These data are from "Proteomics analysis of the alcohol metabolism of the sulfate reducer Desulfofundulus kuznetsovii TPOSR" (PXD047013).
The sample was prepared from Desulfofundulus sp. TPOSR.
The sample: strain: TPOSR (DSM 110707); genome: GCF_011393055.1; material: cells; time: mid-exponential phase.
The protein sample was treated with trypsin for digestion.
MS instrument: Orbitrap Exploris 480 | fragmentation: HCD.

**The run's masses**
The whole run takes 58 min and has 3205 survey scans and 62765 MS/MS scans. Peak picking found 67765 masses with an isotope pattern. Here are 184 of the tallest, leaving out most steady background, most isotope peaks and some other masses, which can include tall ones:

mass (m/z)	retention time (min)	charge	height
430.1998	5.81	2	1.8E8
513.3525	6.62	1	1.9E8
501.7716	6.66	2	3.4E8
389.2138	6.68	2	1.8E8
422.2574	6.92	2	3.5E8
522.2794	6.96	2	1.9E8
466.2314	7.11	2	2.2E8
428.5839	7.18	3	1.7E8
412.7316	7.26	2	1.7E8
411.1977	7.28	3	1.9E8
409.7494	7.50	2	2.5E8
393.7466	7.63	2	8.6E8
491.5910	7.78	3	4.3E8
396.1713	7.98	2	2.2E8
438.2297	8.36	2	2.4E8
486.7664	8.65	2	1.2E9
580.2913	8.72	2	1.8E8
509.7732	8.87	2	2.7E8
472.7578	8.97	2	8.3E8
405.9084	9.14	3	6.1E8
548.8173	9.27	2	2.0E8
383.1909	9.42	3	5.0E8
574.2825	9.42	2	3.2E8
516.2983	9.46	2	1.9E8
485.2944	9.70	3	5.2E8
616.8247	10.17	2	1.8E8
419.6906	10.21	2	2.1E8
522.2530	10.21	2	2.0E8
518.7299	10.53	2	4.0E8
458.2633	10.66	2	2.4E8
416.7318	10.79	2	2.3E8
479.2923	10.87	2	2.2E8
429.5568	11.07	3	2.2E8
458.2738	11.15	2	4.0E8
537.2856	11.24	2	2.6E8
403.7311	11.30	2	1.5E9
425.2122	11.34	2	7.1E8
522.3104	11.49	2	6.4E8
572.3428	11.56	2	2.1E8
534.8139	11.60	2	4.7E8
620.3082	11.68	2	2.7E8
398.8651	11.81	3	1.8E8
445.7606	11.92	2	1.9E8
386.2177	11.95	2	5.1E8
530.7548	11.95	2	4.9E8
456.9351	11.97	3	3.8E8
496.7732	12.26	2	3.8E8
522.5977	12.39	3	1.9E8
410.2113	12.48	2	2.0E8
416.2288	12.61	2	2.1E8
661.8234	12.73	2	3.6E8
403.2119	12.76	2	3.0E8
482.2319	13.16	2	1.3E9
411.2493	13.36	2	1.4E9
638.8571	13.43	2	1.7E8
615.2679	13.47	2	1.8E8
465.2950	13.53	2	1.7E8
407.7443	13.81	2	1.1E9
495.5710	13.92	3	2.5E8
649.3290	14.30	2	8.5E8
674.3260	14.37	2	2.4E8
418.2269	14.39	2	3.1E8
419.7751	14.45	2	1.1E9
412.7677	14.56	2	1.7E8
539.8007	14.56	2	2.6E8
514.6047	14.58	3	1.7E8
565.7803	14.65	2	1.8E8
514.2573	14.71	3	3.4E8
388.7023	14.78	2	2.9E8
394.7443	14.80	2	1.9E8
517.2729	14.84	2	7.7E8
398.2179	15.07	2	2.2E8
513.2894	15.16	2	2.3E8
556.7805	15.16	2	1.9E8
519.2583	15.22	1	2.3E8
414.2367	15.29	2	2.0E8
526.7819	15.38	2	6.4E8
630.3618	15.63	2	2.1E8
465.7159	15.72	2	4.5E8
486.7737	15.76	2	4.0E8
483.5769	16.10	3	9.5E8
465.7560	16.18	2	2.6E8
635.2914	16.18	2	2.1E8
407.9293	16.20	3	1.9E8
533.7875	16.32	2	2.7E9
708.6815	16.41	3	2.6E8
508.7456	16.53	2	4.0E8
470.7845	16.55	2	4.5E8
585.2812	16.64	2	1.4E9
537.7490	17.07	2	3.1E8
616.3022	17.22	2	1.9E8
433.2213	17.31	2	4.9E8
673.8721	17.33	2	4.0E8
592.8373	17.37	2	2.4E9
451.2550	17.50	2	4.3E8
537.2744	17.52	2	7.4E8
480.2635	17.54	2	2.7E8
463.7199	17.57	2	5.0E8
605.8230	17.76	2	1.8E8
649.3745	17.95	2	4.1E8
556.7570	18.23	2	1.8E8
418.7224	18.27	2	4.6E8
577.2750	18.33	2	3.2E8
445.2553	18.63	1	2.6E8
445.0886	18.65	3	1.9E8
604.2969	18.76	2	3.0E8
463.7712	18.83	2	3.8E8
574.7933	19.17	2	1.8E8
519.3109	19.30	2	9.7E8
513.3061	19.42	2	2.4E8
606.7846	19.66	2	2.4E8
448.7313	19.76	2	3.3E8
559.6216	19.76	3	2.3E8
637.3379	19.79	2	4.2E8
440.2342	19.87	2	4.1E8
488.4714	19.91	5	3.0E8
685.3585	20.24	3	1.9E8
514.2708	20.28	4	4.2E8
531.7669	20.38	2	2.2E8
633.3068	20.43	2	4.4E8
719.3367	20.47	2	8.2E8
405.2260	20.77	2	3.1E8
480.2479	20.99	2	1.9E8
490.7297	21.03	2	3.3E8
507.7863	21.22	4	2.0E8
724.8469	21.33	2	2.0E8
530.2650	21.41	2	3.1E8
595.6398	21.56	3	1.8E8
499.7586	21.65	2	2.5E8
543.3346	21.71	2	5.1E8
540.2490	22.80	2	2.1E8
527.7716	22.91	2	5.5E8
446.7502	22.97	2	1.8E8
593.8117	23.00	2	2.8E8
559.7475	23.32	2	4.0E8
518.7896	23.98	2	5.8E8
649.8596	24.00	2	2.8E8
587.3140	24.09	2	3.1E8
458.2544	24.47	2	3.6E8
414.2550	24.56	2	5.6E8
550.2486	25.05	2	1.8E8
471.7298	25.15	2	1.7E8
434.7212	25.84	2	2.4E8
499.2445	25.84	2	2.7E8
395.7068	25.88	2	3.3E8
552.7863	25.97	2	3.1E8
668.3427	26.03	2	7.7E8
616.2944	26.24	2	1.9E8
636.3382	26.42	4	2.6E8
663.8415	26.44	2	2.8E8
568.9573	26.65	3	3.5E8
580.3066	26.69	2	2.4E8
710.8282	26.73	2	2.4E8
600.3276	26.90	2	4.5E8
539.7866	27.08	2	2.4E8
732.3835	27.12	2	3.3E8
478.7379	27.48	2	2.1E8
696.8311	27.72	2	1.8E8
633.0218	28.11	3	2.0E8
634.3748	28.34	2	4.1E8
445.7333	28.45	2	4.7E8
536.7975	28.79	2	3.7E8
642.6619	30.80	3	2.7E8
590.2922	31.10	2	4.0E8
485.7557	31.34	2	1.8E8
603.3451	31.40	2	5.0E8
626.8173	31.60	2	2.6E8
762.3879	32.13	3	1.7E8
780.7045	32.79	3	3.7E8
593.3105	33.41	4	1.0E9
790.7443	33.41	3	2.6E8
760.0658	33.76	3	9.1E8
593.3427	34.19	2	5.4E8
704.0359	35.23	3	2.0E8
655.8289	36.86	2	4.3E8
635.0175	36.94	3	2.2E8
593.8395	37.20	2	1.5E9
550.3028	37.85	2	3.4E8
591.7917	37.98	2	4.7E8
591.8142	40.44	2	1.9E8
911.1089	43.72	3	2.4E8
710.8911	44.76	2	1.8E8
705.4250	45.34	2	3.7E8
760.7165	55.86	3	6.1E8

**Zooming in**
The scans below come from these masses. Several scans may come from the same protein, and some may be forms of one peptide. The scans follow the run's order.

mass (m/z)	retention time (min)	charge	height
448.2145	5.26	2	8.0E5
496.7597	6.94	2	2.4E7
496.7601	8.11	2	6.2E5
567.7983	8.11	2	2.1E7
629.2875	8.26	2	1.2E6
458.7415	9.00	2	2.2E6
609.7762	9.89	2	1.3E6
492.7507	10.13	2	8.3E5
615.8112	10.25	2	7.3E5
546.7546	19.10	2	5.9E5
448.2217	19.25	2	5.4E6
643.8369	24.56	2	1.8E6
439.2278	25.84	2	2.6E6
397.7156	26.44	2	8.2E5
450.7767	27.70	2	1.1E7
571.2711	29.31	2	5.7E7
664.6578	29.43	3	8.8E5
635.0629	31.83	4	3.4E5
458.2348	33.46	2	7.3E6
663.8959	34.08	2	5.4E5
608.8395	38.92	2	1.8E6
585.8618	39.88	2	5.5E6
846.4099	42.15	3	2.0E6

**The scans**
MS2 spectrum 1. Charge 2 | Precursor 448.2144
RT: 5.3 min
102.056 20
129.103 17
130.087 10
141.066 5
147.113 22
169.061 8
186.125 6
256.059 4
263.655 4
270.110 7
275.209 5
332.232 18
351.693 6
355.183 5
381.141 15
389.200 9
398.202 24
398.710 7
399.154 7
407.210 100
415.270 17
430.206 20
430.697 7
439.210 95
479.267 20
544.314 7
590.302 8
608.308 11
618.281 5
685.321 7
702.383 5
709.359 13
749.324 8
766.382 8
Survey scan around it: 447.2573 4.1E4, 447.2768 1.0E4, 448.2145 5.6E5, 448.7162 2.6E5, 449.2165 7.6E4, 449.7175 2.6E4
Annotation: 102.056: a1, 129.103: y1-H2O, 130.087: y1-NH3, 147.113: y1, 169.061: b2-H2O, 186.125: internal GK, 270.110: b3-H2O, 275.209: y2, 332.232: y3, 355.183: y6(2+), 399.154: b4-H2O, 415.270: y4-CH4SO, 439.210: parent-H2O(2+), 479.267: y4, 544.314: y5-CH4SO, 590.302: y5-H2O, 608.308: y5, 685.321: b7-CH4SO, 702.383: y7-CH4SO, 709.359: y6, 749.324: b7, 766.382: y7
Best match: EGTEM[+15.9949]GKK, 0.99

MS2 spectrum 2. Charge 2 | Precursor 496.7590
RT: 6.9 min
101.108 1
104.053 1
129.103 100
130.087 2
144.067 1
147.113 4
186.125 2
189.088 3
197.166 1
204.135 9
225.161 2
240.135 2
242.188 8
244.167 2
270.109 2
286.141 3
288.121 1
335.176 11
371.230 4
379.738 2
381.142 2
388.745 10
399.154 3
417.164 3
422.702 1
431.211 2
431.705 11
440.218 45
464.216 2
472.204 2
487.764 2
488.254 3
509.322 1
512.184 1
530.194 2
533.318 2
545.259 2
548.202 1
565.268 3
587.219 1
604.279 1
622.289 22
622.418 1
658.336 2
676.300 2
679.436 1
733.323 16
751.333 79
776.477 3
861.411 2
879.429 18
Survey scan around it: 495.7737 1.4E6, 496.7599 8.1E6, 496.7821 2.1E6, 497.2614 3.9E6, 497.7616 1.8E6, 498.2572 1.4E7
Annotation: 101.108: immonium K, 104.053: immonium M, 129.103: y1-H2O, 130.087: y1-NH3, 147.113: y1, 186.125: y2-H2O, 204.135: y2, 225.161: b2-NH3, 242.188: b2, 270.109: internal EGT-H2O, 288.121: internal EGT, 335.176: y3, 371.230: b3, 417.164: internal EGTE, 431.211: y8-H2O(2+), 431.705: y8-NH3(2+), 440.218: y8(2+), 464.216: y4, 565.268: y5, 604.279: y6-H2O, 622.289: y6, 733.323: y7-H2O, 751.333: y7, 861.411: y8-H2O, 879.429: y8
Best match: IKEGTEMGK, 0.99

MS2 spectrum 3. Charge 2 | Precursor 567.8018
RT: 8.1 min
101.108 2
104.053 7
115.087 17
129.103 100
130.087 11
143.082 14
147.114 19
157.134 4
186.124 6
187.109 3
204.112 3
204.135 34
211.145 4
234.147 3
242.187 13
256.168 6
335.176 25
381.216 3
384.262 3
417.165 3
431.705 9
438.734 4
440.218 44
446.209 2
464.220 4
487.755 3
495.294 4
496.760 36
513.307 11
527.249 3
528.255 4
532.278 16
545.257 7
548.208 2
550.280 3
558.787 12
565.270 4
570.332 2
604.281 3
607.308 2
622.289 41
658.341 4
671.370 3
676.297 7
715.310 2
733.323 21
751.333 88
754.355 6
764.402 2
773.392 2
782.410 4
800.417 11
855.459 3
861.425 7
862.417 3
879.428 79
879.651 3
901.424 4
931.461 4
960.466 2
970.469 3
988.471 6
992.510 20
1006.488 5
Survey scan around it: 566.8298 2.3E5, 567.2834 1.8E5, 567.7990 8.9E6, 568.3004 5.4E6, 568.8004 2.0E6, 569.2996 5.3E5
Against scan 2, the neutral mass is about 142.09 Da heavier. Shared peaks include scan 2's y2, y3, y4, y5, y6, y7, y8 and y8(2+). Moved by the same mass: that scan's b3 to 513.307 (b5 here).
Annotation: 101.108: immonium K, 104.053: immonium M, 115.087: a2, 129.103: y1-H2O, 130.087: y1-NH3, 143.082: b2, 147.114: y1, 186.124: y2-H2O, 187.109: y2-NH3, 204.135: y2, 242.187: internal IK, 256.168: b3, 335.176: y3, 384.262: b4, 417.165: internal EGTE, 431.705: y8-NH3(2+), 440.218: y8(2+), 446.209: y4-H2O, 464.220: y4, 487.755: y9-H2O(2+), 495.294: b5-H2O, 496.760: y9(2+), 513.307: b5, 532.278: y10(2+), 558.787: parent-H2O(2+), 565.270: y5, 570.332: b6, 604.281: y6-H2O, 622.289: y6, 671.370: b7, 733.323: y7-H2O, 751.333: y7, 782.410: b8-H2O, 800.417: b8, 861.425: y8-H2O, 879.428: y8, 931.461: b9, 970.469: b10-H2O, 992.510: y9
Best match: AAIKEGTEMGK, 0.90

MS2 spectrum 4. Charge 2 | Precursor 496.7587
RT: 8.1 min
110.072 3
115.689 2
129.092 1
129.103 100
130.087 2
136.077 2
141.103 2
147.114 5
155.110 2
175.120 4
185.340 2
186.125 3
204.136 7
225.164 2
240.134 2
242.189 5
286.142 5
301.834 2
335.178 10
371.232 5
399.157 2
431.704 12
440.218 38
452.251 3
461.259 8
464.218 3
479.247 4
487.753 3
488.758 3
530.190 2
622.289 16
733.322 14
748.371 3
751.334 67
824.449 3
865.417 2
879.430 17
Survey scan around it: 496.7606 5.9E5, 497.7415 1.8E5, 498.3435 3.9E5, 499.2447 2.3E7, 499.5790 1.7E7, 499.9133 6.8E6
The same precursor as scan 2. Shared peaks include scan 2's y1, y2, y3, y4, y6, y7, y8 and y8(2+).
Annotation: 129.103: y1-H2O, 130.087: y1-NH3, 147.114: y1, 186.125: y2-H2O, 204.136: y2, 225.164: b2-NH3, 242.189: b2, 335.178: y3, 371.232: b3, 431.704: y8-NH3(2+), 440.218: y8(2+), 464.218: y4, 487.753: parent-H2O(2+), 622.289: y6, 733.322: y7-H2O, 751.334: y7, 879.430: y8
Best match: IKEGTEMGK, 0.99

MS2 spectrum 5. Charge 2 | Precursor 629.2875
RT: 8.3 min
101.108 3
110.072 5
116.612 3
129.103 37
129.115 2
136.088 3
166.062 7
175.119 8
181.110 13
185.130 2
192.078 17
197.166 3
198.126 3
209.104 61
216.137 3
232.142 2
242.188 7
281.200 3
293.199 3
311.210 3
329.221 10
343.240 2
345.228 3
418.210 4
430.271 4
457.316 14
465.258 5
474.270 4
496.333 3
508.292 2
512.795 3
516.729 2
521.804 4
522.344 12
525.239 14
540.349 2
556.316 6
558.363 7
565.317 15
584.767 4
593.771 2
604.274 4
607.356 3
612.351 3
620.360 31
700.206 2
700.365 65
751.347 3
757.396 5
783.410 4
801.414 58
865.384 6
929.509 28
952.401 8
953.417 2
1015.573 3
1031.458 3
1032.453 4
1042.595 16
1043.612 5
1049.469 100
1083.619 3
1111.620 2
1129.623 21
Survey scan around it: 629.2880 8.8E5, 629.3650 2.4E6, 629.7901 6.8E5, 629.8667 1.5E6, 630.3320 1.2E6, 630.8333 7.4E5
Annotation: 110.072: immonium H, 129.115: immonium R, 175.119: y1, 181.110: a2, 209.104: b2, 232.142: y2, 418.210: y4, 516.729: y10-NH3(2+), 525.239: y10(2+), 584.767: y11-H2O(2+), 593.771: y11(2+), 604.274: y6, 751.347: y7, 865.384: y8, 952.401: y9, 1031.458: y10-H2O, 1032.453: y10-NH3, 1049.469: y10
Best match: AHPSNFGEGEGR, 0.99

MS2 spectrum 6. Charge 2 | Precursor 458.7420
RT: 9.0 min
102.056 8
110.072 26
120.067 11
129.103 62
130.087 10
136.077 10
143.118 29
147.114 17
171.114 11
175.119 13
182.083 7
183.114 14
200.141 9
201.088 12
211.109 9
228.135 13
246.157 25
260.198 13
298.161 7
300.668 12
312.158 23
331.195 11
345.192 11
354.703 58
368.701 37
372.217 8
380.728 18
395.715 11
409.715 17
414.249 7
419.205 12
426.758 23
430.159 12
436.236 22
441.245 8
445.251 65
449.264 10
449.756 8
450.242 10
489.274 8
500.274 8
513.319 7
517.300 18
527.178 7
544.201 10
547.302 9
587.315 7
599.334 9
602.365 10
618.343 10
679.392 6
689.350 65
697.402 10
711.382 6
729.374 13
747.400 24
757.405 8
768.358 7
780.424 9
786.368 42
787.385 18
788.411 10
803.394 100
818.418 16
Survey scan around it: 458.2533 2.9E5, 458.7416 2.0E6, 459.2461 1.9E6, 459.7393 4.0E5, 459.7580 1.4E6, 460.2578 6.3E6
Annotation: 102.056: immonium E, 129.103: y1-H2O, 130.087: y1-NH3, 147.114: y1, 200.141: a2, 211.109: b2-NH3, 228.135: b2, 260.198: y2, 372.217: y3-NH3, 430.159: internal GDQE, 500.274: y4-NH3, 517.300: y4, 689.350: y6, 786.368: y7-NH3, 803.394: y7
Best match: INGDQEIK, 0.99

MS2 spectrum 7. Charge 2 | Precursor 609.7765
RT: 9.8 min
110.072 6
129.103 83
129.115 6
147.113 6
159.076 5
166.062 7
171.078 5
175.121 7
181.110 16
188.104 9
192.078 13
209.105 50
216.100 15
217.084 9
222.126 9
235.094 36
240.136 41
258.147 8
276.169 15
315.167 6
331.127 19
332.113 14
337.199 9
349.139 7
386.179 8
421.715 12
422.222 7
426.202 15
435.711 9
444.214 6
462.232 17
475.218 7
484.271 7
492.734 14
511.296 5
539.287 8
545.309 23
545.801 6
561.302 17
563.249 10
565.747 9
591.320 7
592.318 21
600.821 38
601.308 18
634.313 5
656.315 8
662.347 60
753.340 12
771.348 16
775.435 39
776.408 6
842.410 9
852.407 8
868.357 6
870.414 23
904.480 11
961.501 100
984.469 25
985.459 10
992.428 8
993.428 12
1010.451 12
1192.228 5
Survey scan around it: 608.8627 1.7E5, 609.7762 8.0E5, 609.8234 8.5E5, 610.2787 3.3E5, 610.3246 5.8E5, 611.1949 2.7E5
Annotation: 110.072: immonium H, 181.110: a2, 209.105: b2, 217.084: y2-H2O, 235.094: y2, 315.167: internal VNT, 331.127: y3-H2O, 332.113: y3-NH3, 337.199: b3, 349.139: y3, 386.179: b7(2+), 435.711: b8(2+), 484.271: b4, 492.734: b9(2+), 565.747: y10-NH3(2+), 656.315: b6, 753.340: b7-H2O, 771.348: b7, 852.407: b8-H2O, 870.414: b8, 984.469: b9, 992.428: y9-H2O, 993.428: y9-NH3, 1010.451: y9
Best match: AHKFGDDVNTD, 0.99

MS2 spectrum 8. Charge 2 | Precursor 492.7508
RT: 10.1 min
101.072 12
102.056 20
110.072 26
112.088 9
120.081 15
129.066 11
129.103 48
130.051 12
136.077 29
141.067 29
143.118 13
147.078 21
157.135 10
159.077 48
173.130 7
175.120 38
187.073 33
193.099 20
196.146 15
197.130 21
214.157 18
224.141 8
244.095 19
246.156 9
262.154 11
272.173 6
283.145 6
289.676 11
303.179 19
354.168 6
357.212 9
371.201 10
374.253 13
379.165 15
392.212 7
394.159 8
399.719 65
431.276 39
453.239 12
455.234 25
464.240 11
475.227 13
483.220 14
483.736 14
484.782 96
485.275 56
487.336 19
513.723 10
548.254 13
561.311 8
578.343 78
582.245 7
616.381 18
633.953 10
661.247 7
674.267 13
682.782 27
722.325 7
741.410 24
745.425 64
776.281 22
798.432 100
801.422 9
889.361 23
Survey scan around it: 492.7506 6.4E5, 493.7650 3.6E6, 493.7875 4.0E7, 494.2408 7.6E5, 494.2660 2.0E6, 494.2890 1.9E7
Annotation: 101.072: immonium Q, 102.056: immonium E, 112.088: immonium R-NH3, 120.081: immonium F, 136.077: immonium Y, 159.077: a2, 175.120: y1, 187.073: b2, 244.095: b3, 289.676: y4(2+), 303.179: y2, 399.719: y6(2+), 431.276: y3, 455.234: y7-H2O(2+), 464.240: y7(2+), 578.343: y4, 741.410: y5, 798.432: y6
Best match: GEGYFKQR, 0.99

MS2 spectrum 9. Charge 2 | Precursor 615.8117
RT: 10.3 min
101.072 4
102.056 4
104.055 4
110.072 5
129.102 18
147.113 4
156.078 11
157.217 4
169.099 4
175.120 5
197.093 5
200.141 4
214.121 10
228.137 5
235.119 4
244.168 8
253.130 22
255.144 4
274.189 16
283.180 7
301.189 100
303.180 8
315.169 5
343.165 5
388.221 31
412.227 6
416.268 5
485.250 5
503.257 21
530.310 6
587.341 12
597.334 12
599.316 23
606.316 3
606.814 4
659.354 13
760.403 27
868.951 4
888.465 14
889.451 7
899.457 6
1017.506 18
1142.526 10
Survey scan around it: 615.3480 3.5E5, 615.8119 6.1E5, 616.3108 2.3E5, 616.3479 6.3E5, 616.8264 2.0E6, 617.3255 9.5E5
Annotation: 101.072: immonium Q, 102.056: immonium E, 175.120: y1, 197.093: b2-NH3, 214.121: b2, 303.180: y3, 315.169: a3, 343.165: b3, 416.268: y4, 530.310: y5, 606.814: parent-H2O(2+), 659.354: y6, 760.403: y7, 888.465: y8, 1017.506: y9
Best match: VNEQTENIGAR, 0.99

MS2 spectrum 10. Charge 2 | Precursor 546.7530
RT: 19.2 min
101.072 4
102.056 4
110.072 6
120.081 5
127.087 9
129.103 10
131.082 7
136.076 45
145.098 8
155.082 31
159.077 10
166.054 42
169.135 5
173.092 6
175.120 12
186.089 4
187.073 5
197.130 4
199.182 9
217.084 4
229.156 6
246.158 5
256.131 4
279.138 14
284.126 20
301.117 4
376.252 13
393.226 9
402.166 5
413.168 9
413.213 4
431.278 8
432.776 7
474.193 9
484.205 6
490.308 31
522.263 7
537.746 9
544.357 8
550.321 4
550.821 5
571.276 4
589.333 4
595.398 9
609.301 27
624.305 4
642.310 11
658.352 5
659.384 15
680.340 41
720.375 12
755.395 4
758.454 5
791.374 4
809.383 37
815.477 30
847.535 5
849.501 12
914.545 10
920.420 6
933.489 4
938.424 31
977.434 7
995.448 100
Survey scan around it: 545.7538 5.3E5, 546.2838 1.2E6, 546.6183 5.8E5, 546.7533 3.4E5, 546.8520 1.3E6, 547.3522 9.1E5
Annotation: 102.056: immonium E, 120.081: immonium F, 127.087: a2, 131.082: internal AS-CO, 155.082: b2, 159.077: internal AS, 175.120: y1, 187.073: internal GE, 217.084: internal SE, 246.158: y2, 256.131: a3, 284.126: b3, 393.226: y3, 413.168: b4, 484.205: b5, 537.746: parent-H2O(2+), 609.301: y5, 680.340: y6, 791.374: y7-H2O, 809.383: y7, 920.420: y8-H2O, 938.424: y8, 977.434: y9-H2O, 995.448: y9
Best match: PGEEASEFAR, 0.99

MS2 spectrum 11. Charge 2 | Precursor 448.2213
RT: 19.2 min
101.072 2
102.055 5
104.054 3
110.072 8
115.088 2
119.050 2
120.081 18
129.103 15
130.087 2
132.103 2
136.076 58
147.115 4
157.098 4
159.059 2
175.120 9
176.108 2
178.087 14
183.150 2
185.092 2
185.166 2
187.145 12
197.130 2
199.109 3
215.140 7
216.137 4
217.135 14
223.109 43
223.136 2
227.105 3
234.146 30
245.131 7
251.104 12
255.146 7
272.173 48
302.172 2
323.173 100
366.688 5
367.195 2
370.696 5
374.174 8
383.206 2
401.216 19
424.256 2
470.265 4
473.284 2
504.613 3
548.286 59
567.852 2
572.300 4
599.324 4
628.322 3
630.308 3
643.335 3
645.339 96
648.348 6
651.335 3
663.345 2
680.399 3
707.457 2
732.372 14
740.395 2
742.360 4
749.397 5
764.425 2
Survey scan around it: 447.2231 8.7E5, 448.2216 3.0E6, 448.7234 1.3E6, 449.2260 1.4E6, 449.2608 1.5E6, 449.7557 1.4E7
Annotation: 102.055: immonium E, 120.081: immonium F, 136.076: immonium Y, 157.098: internal SP-CO, 175.120: y1, 185.092: internal SP, 199.109: internal EP-CO, 217.135: internal PF-CO, 223.109: a2, 227.105: internal EP, 245.131: internal PF, 251.104: b2, 255.146: y2-NH3, 272.173: y2, 323.173: y5(2+), 366.688: y6(2+), 374.174: internal PFE, 383.206: y3-H2O, 401.216: y3, 548.286: y4, 645.339: y5, 732.372: y6
Best match: YSPFEPR, 0.99

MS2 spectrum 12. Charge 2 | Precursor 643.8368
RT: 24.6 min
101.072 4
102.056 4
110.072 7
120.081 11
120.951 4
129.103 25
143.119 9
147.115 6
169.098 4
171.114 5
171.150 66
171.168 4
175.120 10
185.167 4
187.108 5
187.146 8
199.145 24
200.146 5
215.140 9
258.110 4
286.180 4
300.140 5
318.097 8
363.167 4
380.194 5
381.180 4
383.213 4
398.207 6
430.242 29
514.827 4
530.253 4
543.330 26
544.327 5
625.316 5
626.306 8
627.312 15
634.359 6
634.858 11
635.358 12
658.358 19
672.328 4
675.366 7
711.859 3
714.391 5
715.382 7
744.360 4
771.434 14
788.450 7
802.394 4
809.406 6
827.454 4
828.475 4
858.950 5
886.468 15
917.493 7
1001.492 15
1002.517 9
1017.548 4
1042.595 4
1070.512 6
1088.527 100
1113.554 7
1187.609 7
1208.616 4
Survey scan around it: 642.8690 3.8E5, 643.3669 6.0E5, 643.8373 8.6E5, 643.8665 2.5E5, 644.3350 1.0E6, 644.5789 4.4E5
Annotation: 169.098: internal VS-H2O, 171.150: a2, 175.120: y1, 187.108: internal VS, 199.145: b2, 286.180: b3, 318.097: internal SDD, 430.242: y4, 543.330: y5, 658.358: y6, 744.360: b7, 771.434: y7, 886.468: y8, 1001.492: y9, 1070.512: y10-H2O, 1088.527: y10, 1187.609: y11
Best match: VVSDDLDLPTGR, 0.99

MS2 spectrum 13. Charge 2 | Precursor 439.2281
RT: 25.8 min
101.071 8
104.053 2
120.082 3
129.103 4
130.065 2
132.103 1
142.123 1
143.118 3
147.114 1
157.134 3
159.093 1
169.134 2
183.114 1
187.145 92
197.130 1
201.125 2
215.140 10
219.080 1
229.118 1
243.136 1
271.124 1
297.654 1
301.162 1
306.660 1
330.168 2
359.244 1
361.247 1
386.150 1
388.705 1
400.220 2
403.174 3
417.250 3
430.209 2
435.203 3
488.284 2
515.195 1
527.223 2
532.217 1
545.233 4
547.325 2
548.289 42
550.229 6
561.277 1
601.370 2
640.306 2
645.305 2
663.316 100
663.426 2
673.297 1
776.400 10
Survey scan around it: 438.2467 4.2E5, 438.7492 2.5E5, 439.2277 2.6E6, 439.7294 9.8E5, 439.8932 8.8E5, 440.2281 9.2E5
Annotation: 104.053: immonium M, 132.103: y1, 187.145: a2, 197.130: b2-H2O, 201.125: internal LD-CO, 215.140: b2, 229.118: internal LD, 243.136: y2-H2O, 330.168: b3, 388.705: y6(2+), 400.220: y3-NH3, 417.250: y3, 548.289: y4, 645.305: y5-H2O, 663.316: y5, 776.400: y6
Best match: TLDMREL, 0.98

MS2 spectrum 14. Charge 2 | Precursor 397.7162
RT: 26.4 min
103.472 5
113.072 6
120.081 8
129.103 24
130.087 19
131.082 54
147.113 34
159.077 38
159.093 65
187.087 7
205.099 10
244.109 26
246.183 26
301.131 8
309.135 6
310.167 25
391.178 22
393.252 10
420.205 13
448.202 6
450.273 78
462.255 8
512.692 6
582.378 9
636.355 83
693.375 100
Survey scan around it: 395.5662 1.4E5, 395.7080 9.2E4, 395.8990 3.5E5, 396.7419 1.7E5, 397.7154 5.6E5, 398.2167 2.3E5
Annotation: 120.081: immonium F, 129.103: y1-H2O, 130.087: y1-NH3, 131.082: a2, 147.113: y1, 159.077: b2, 159.093: immonium W, 205.099: internal GF, 244.109: internal GW, 246.183: y2, 301.131: internal GWG, 310.167: y5-NH3(2+), 391.178: internal WGF, 393.252: y3, 448.202: internal GWGF, 450.273: y4, 636.355: y5, 693.375: y6
Best match: TGWGFVK, 0.99

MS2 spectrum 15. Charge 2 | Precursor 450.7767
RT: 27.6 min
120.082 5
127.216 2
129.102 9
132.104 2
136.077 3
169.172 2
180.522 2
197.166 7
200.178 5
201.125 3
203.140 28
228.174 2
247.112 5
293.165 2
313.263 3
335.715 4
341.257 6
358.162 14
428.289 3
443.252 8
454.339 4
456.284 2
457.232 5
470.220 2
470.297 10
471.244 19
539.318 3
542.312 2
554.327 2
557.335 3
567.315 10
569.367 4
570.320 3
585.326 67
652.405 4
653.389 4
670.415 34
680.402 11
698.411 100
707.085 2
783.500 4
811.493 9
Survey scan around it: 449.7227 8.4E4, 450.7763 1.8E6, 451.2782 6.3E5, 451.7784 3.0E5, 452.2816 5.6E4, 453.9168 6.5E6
Annotation: 200.178: a2, 203.140: y2, 228.174: b2, 293.165: b5(2+), 313.263: a3, 341.257: b3, 358.162: internal LED, 457.232: internal VLED, 470.297: b4, 471.244: internal LEDI, 557.335: a5, 567.315: b5-H2O, 585.326: b5, 670.415: a6, 680.402: b6-H2O, 698.411: b6, 783.500: a7, 811.493: b7
Best match: KVLEDILA, 0.99

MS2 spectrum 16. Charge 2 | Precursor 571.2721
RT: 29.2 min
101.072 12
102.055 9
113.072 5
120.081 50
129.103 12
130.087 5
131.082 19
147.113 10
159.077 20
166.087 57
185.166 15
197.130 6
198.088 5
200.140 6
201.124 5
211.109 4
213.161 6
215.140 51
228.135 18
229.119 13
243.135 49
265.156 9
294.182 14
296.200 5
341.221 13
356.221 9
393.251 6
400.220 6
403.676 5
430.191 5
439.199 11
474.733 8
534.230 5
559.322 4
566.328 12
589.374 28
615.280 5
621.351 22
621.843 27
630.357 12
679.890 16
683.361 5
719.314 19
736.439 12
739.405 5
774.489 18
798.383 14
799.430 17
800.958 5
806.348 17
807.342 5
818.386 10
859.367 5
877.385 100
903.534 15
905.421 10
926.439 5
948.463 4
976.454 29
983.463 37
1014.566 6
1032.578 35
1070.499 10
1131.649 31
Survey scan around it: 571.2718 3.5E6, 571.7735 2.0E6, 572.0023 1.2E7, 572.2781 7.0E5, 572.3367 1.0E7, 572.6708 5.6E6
Annotation: 101.072: immonium Q, 120.081: immonium F, 131.082: a2, 159.077: b2, 166.087: y1, 198.088: b3-H2O, 265.156: y2, 430.191: b8-H2O(2+), 439.199: b8(2+), 534.230: internal DRFD, 683.361: y5, 798.383: y6, 859.367: b8-H2O, 877.385: b8, 926.439: y7, 948.463: a9, 976.454: b9, 983.463: y8, 1070.499: y9
Best match: ASGQDRFDVF, 0.99

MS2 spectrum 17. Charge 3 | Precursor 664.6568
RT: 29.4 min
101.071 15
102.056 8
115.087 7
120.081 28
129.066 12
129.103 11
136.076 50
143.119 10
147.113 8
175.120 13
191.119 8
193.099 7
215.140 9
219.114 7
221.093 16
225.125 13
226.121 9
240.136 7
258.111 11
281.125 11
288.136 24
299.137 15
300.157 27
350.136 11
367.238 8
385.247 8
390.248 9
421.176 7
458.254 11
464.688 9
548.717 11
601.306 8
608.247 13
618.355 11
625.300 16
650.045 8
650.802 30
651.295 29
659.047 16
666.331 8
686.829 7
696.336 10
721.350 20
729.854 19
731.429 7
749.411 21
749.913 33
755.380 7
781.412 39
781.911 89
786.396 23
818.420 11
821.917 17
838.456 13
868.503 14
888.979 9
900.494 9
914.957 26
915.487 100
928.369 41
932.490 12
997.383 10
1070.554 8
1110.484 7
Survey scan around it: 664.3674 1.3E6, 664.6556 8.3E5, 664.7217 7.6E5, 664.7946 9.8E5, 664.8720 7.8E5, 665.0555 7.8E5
Annotation: 101.071: immonium Q, 102.056: immonium E, 136.076: immonium Y, 175.120: y1, 193.099: a2, 221.093: b2, 258.111: internal GEA, 350.136: b3, 390.248: y3, 421.176: b4, 601.306: y10(2+), 618.355: y5, 721.350: y12-NH3(2+), 729.854: y12(2+), 786.396: y13(2+), 821.917: y14(2+), 868.503: y7, 914.957: y16(2+), 1070.554: y9
Best match: YGEALQEMSDHILDKSR, 0.99

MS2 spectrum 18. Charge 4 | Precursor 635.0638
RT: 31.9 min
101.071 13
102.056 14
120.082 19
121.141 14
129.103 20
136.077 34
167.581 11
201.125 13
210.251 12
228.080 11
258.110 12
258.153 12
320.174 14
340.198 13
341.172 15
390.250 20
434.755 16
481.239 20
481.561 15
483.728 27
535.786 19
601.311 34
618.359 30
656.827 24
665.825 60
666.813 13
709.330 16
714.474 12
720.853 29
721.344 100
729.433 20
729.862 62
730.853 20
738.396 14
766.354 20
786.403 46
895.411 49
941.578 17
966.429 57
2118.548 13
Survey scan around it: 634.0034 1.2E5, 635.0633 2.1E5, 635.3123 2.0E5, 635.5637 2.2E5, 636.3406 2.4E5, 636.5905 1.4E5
Compared with scan 17, the neutral mass is about 545.28 Da heavier. Shared peaks include scan 17's y3, y5, y10(2+), y12(2+) and y13(2+). Moved by the same mass: that scan's b2 to 766.354 (b6 here), b3 to 895.411 (b7 here).
Annotation: 101.071: immonium Q, 102.056: immonium E, 136.077: immonium Y, 258.110: internal QE, 320.174: b2, 390.250: y3, 434.755: y7(2+), 483.728: b8(2+), 535.786: y9(2+), 601.311: y10(2+), 618.359: y5, 656.827: y11-H2O(2+), 665.825: y11(2+), 709.330: b5, 720.853: y12-H2O(2+), 721.344: y12-NH3(2+), 729.862: y12(2+), 766.354: b6, 786.403: y13(2+), 895.411: b7, 966.429: b8
Best match: YRPEYGEALQEMSDHILDKSR, 0.99

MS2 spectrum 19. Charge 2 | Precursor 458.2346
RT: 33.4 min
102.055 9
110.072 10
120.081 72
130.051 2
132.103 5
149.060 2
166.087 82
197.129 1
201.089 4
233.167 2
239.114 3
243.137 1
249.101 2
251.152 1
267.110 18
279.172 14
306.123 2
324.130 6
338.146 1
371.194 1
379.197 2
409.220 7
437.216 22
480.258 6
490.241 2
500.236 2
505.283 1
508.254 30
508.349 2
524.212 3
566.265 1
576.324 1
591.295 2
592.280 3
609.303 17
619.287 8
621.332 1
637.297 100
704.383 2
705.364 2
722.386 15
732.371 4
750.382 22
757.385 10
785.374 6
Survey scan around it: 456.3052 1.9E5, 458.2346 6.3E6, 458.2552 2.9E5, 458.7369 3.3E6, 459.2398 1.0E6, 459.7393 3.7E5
Annotation: 102.055: immonium E, 110.072: immonium H, 120.081: immonium F, 166.087: y1, 201.089: b2, 239.114: internal EH-CO, 249.101: internal EH-H2O, 267.110: internal EH, 279.172: y2, 306.123: internal EHG-H2O, 324.130: internal EHG, 437.216: internal EHGI, 524.212: b5, 609.303: a6, 619.287: b6-H2O, 637.297: b6, 722.386: a7, 732.371: b7-H2O, 750.382: b7
Best match: AEEHGIIF, 0.90

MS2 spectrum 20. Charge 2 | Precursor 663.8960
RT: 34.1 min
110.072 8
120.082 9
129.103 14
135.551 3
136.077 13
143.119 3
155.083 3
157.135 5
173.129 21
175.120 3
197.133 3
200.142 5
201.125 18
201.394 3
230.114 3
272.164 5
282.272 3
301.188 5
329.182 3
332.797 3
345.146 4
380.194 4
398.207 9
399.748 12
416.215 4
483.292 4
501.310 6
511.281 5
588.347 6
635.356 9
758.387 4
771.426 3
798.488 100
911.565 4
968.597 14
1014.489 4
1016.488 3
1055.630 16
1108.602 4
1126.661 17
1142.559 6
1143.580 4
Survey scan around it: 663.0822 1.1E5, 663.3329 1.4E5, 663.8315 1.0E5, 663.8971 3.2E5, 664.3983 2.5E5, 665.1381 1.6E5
Annotation: 173.129: a2, 175.120: y1, 201.125: b2, 272.164: b3, 329.182: internal IASG, 398.207: b5-H2O, 399.748: y8(2+), 416.215: b5, 501.310: y5, 511.281: b6-H2O, 588.347: y6, 798.488: y8, 911.565: y9, 968.597: y10, 1055.630: y11, 1126.661: y12
Best match: SIASGLPLSGVIGR, 0.99

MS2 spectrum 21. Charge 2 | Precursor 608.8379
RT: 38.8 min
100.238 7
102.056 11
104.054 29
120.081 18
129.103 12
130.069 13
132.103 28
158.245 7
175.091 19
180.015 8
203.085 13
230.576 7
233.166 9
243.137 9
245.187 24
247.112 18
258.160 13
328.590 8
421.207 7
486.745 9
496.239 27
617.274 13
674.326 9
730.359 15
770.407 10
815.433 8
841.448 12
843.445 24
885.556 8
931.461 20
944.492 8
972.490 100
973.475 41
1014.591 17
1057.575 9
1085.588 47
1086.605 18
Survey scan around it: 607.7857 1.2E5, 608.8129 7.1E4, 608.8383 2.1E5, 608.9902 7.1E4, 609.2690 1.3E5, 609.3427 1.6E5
Annotation: 102.056: immonium E, 104.054: immonium M, 132.103: y1, 175.091: a2, 203.085: b2, 243.137: internal IE, 245.187: y2, 486.745: b8(2+), 617.274: b5, 730.359: b6, 843.445: b7, 885.556: y7, 944.492: a8, 972.490: b8, 1014.591: y8
Best match: MAEERIIELL, 0.99

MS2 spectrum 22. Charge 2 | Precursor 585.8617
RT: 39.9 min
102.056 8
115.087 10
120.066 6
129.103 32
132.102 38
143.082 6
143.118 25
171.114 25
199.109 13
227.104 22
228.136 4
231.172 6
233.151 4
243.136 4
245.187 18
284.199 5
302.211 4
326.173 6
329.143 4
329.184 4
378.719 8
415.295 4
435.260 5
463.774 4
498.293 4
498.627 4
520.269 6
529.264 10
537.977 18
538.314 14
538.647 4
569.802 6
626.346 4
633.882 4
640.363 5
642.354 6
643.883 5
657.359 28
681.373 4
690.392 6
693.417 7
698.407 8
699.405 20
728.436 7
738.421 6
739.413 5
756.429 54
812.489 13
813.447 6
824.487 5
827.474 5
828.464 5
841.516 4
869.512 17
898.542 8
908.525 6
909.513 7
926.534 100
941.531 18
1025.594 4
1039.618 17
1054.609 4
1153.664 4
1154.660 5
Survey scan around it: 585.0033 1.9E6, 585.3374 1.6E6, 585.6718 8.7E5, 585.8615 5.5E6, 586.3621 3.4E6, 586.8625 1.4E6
Annotation: 102.056: immonium E, 132.102: y1, 143.118: internal LG-CO, 171.114: internal LG, 228.136: internal QV, 245.187: y2, 284.199: y3-H2O, 302.211: y3, 329.184: b6(2+), 378.719: b7(2+), 415.295: y4, 435.260: b8(2+), 463.774: b9(2+), 657.359: b6, 728.436: a7, 738.421: b7-H2O, 756.429: b7, 824.487: y8-H2O, 841.516: a8, 869.512: b8, 898.542: a9, 908.525: b9-H2O, 909.513: b9-NH3, 926.534: b9, 1025.594: y10-NH3, 1039.618: b10
Best match: KVTAEQVLGLL, 0.99

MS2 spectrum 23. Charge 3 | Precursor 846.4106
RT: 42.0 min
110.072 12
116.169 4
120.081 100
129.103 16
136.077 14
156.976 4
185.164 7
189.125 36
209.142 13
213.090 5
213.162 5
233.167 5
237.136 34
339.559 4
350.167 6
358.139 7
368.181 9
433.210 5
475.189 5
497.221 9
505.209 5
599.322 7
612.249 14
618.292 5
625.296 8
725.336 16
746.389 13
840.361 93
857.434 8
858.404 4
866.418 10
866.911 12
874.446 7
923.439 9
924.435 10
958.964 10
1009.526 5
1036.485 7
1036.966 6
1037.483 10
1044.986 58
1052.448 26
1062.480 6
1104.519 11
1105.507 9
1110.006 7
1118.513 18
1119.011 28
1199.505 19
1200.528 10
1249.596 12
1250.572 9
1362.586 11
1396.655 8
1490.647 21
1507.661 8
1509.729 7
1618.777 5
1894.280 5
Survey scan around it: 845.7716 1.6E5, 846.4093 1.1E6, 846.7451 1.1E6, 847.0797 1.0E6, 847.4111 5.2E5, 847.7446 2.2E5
Annotation: 110.072: immonium H, 120.081: immonium F, 136.077: immonium Y, 189.125: y2, 209.142: a2, 213.090: internal DP, 213.162: internal IV, 237.136: b2, 350.167: b3-H2O, 358.139: internal NAGD, 368.181: b3, 433.210: internal GDFI, 475.189: internal VMED, 497.221: b4, 612.249: b5, 725.336: b6, 840.361: b7, 866.418: b14(2+), 923.439: b15(2+), 958.964: b16(2+), 1036.485: b18-NH3(2+), 1044.986: b18(2+), 1052.448: b9, 1110.006: b19-NH3(2+), 1118.513: b19(2+), 1119.011: b19(2+) isotope, 1199.505: b10, 1362.586: b11, 1490.647: b12
Best match: HVMEDLDPDFYQKINAGDFIVA, 0.99

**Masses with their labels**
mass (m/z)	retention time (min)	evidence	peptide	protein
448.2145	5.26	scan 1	EGTEM[+15.9949]GKK	adk
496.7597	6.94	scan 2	IKEGTEMGK	adk
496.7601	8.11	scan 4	IKEGTEMGK	adk
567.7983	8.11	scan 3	AAIKEGTEMGK	adk
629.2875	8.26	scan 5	AHPSNFGEGEGR	Starch/carbohydrate-binding module (Family 53) (A0A1M6K8I3)
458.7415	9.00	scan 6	INGDQEIK	adk
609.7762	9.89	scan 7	AHKFGDDVNTD	leuD
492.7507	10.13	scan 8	GEGYFKQR	Nitrite/Sulfite reductase ferredoxin-like half domain-containing protein (A0A1M6AK02)
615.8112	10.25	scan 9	VNEQTENIGAR	hslU
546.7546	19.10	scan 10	PGEEASEFAR	Nitrite/Sulfite reductase ferredoxin-like half domain-containing protein (A0A1M6AK02)
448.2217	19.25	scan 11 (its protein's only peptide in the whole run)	YSPFEPR	CRISPR-associated protein, Cas6 family (A0A1M6GEK9) (rests on one peptide)
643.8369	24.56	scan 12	VVSDDLDLPTGR	pth
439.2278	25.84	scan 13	TLDMREL	leuD
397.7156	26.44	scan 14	TGWGFVK	Starch/carbohydrate-binding module (Family 53) (A0A1M6K8I3)
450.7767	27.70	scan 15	KVLEDILA	adk
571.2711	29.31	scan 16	ASGQDRFDVF	Nitrite/Sulfite reductase ferredoxin-like half domain-containing protein (A0A1M6AK02)
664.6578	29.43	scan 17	YGEALQEMSDHILDKSR	Transposase (A0A1M6GED9)
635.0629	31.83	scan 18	YRPEYGEALQEMSDHILDKSR	Transposase (A0A1M6GED9)
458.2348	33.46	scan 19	AEEHGIIF	hslU
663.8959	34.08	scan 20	SIASGLPLSGVIGR	(S)-3-amino-2-methylpropionate transaminase (A0A1M6LV49)
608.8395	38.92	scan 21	MAEERIIELL	hslU
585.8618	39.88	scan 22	KVTAEQVLGLL	Nitrite/Sulfite reductase ferredoxin-like half domain-containing protein (A0A1M6AK02)
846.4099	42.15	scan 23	HVMEDLDPDFYQKINAGDFIVA	leuD

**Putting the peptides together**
- Scans 1, 2, 3, 4, 6 and 15: 5 peptides of Adenylate kinase (adk, A0A1M6DJV5, Desulfofundulus thermosubterraneus). These scans cover residues 37-48 and 195-210 of its 213 residues.
- Scans 5 and 14: 2 peptides of Starch/carbohydrate-binding module (Family 53) (SAMN02745219_02820, A0A1M6K8I3, Desulfofundulus thermosubterraneus). These scans cover residues 2-13 and 78-84 of its 124 residues.
- Scans 7, 13 and 23: 3 peptides of 3-isopropylmalate dehydratase small subunit (leuD, A0A1M6IT39, Desulfofundulus thermosubterraneus). These scans cover residues 7-17, 28-34 and 37-58 of its 166 residues.
- Scans 8, 10, 16 and 22: 4 peptides of Nitrite/Sulfite reductase ferredoxin-like half domain-containing protein (SAMN02745219_00171, A0A1M6AK02, Desulfofundulus thermosubterraneus). These scans cover residues 4-11, 147-156, 175-185 and 224-233 of its 237 residues.
- Scans 9, 19 and 21: 3 peptides of ATP-dependent protease ATPase subunit HslU (hslU, A0A1M6EY39, Desulfofundulus thermosubterraneus). These scans cover residues 126-135, 273-280 and 409-419 of its 469 residues.
- Scans 17 and 18: 2 peptides of Transposase (SAMN02745219_01703, A0A1M6GED9, Desulfofundulus thermosubterraneus). These scans cover residues 268-288 of its 405 residues.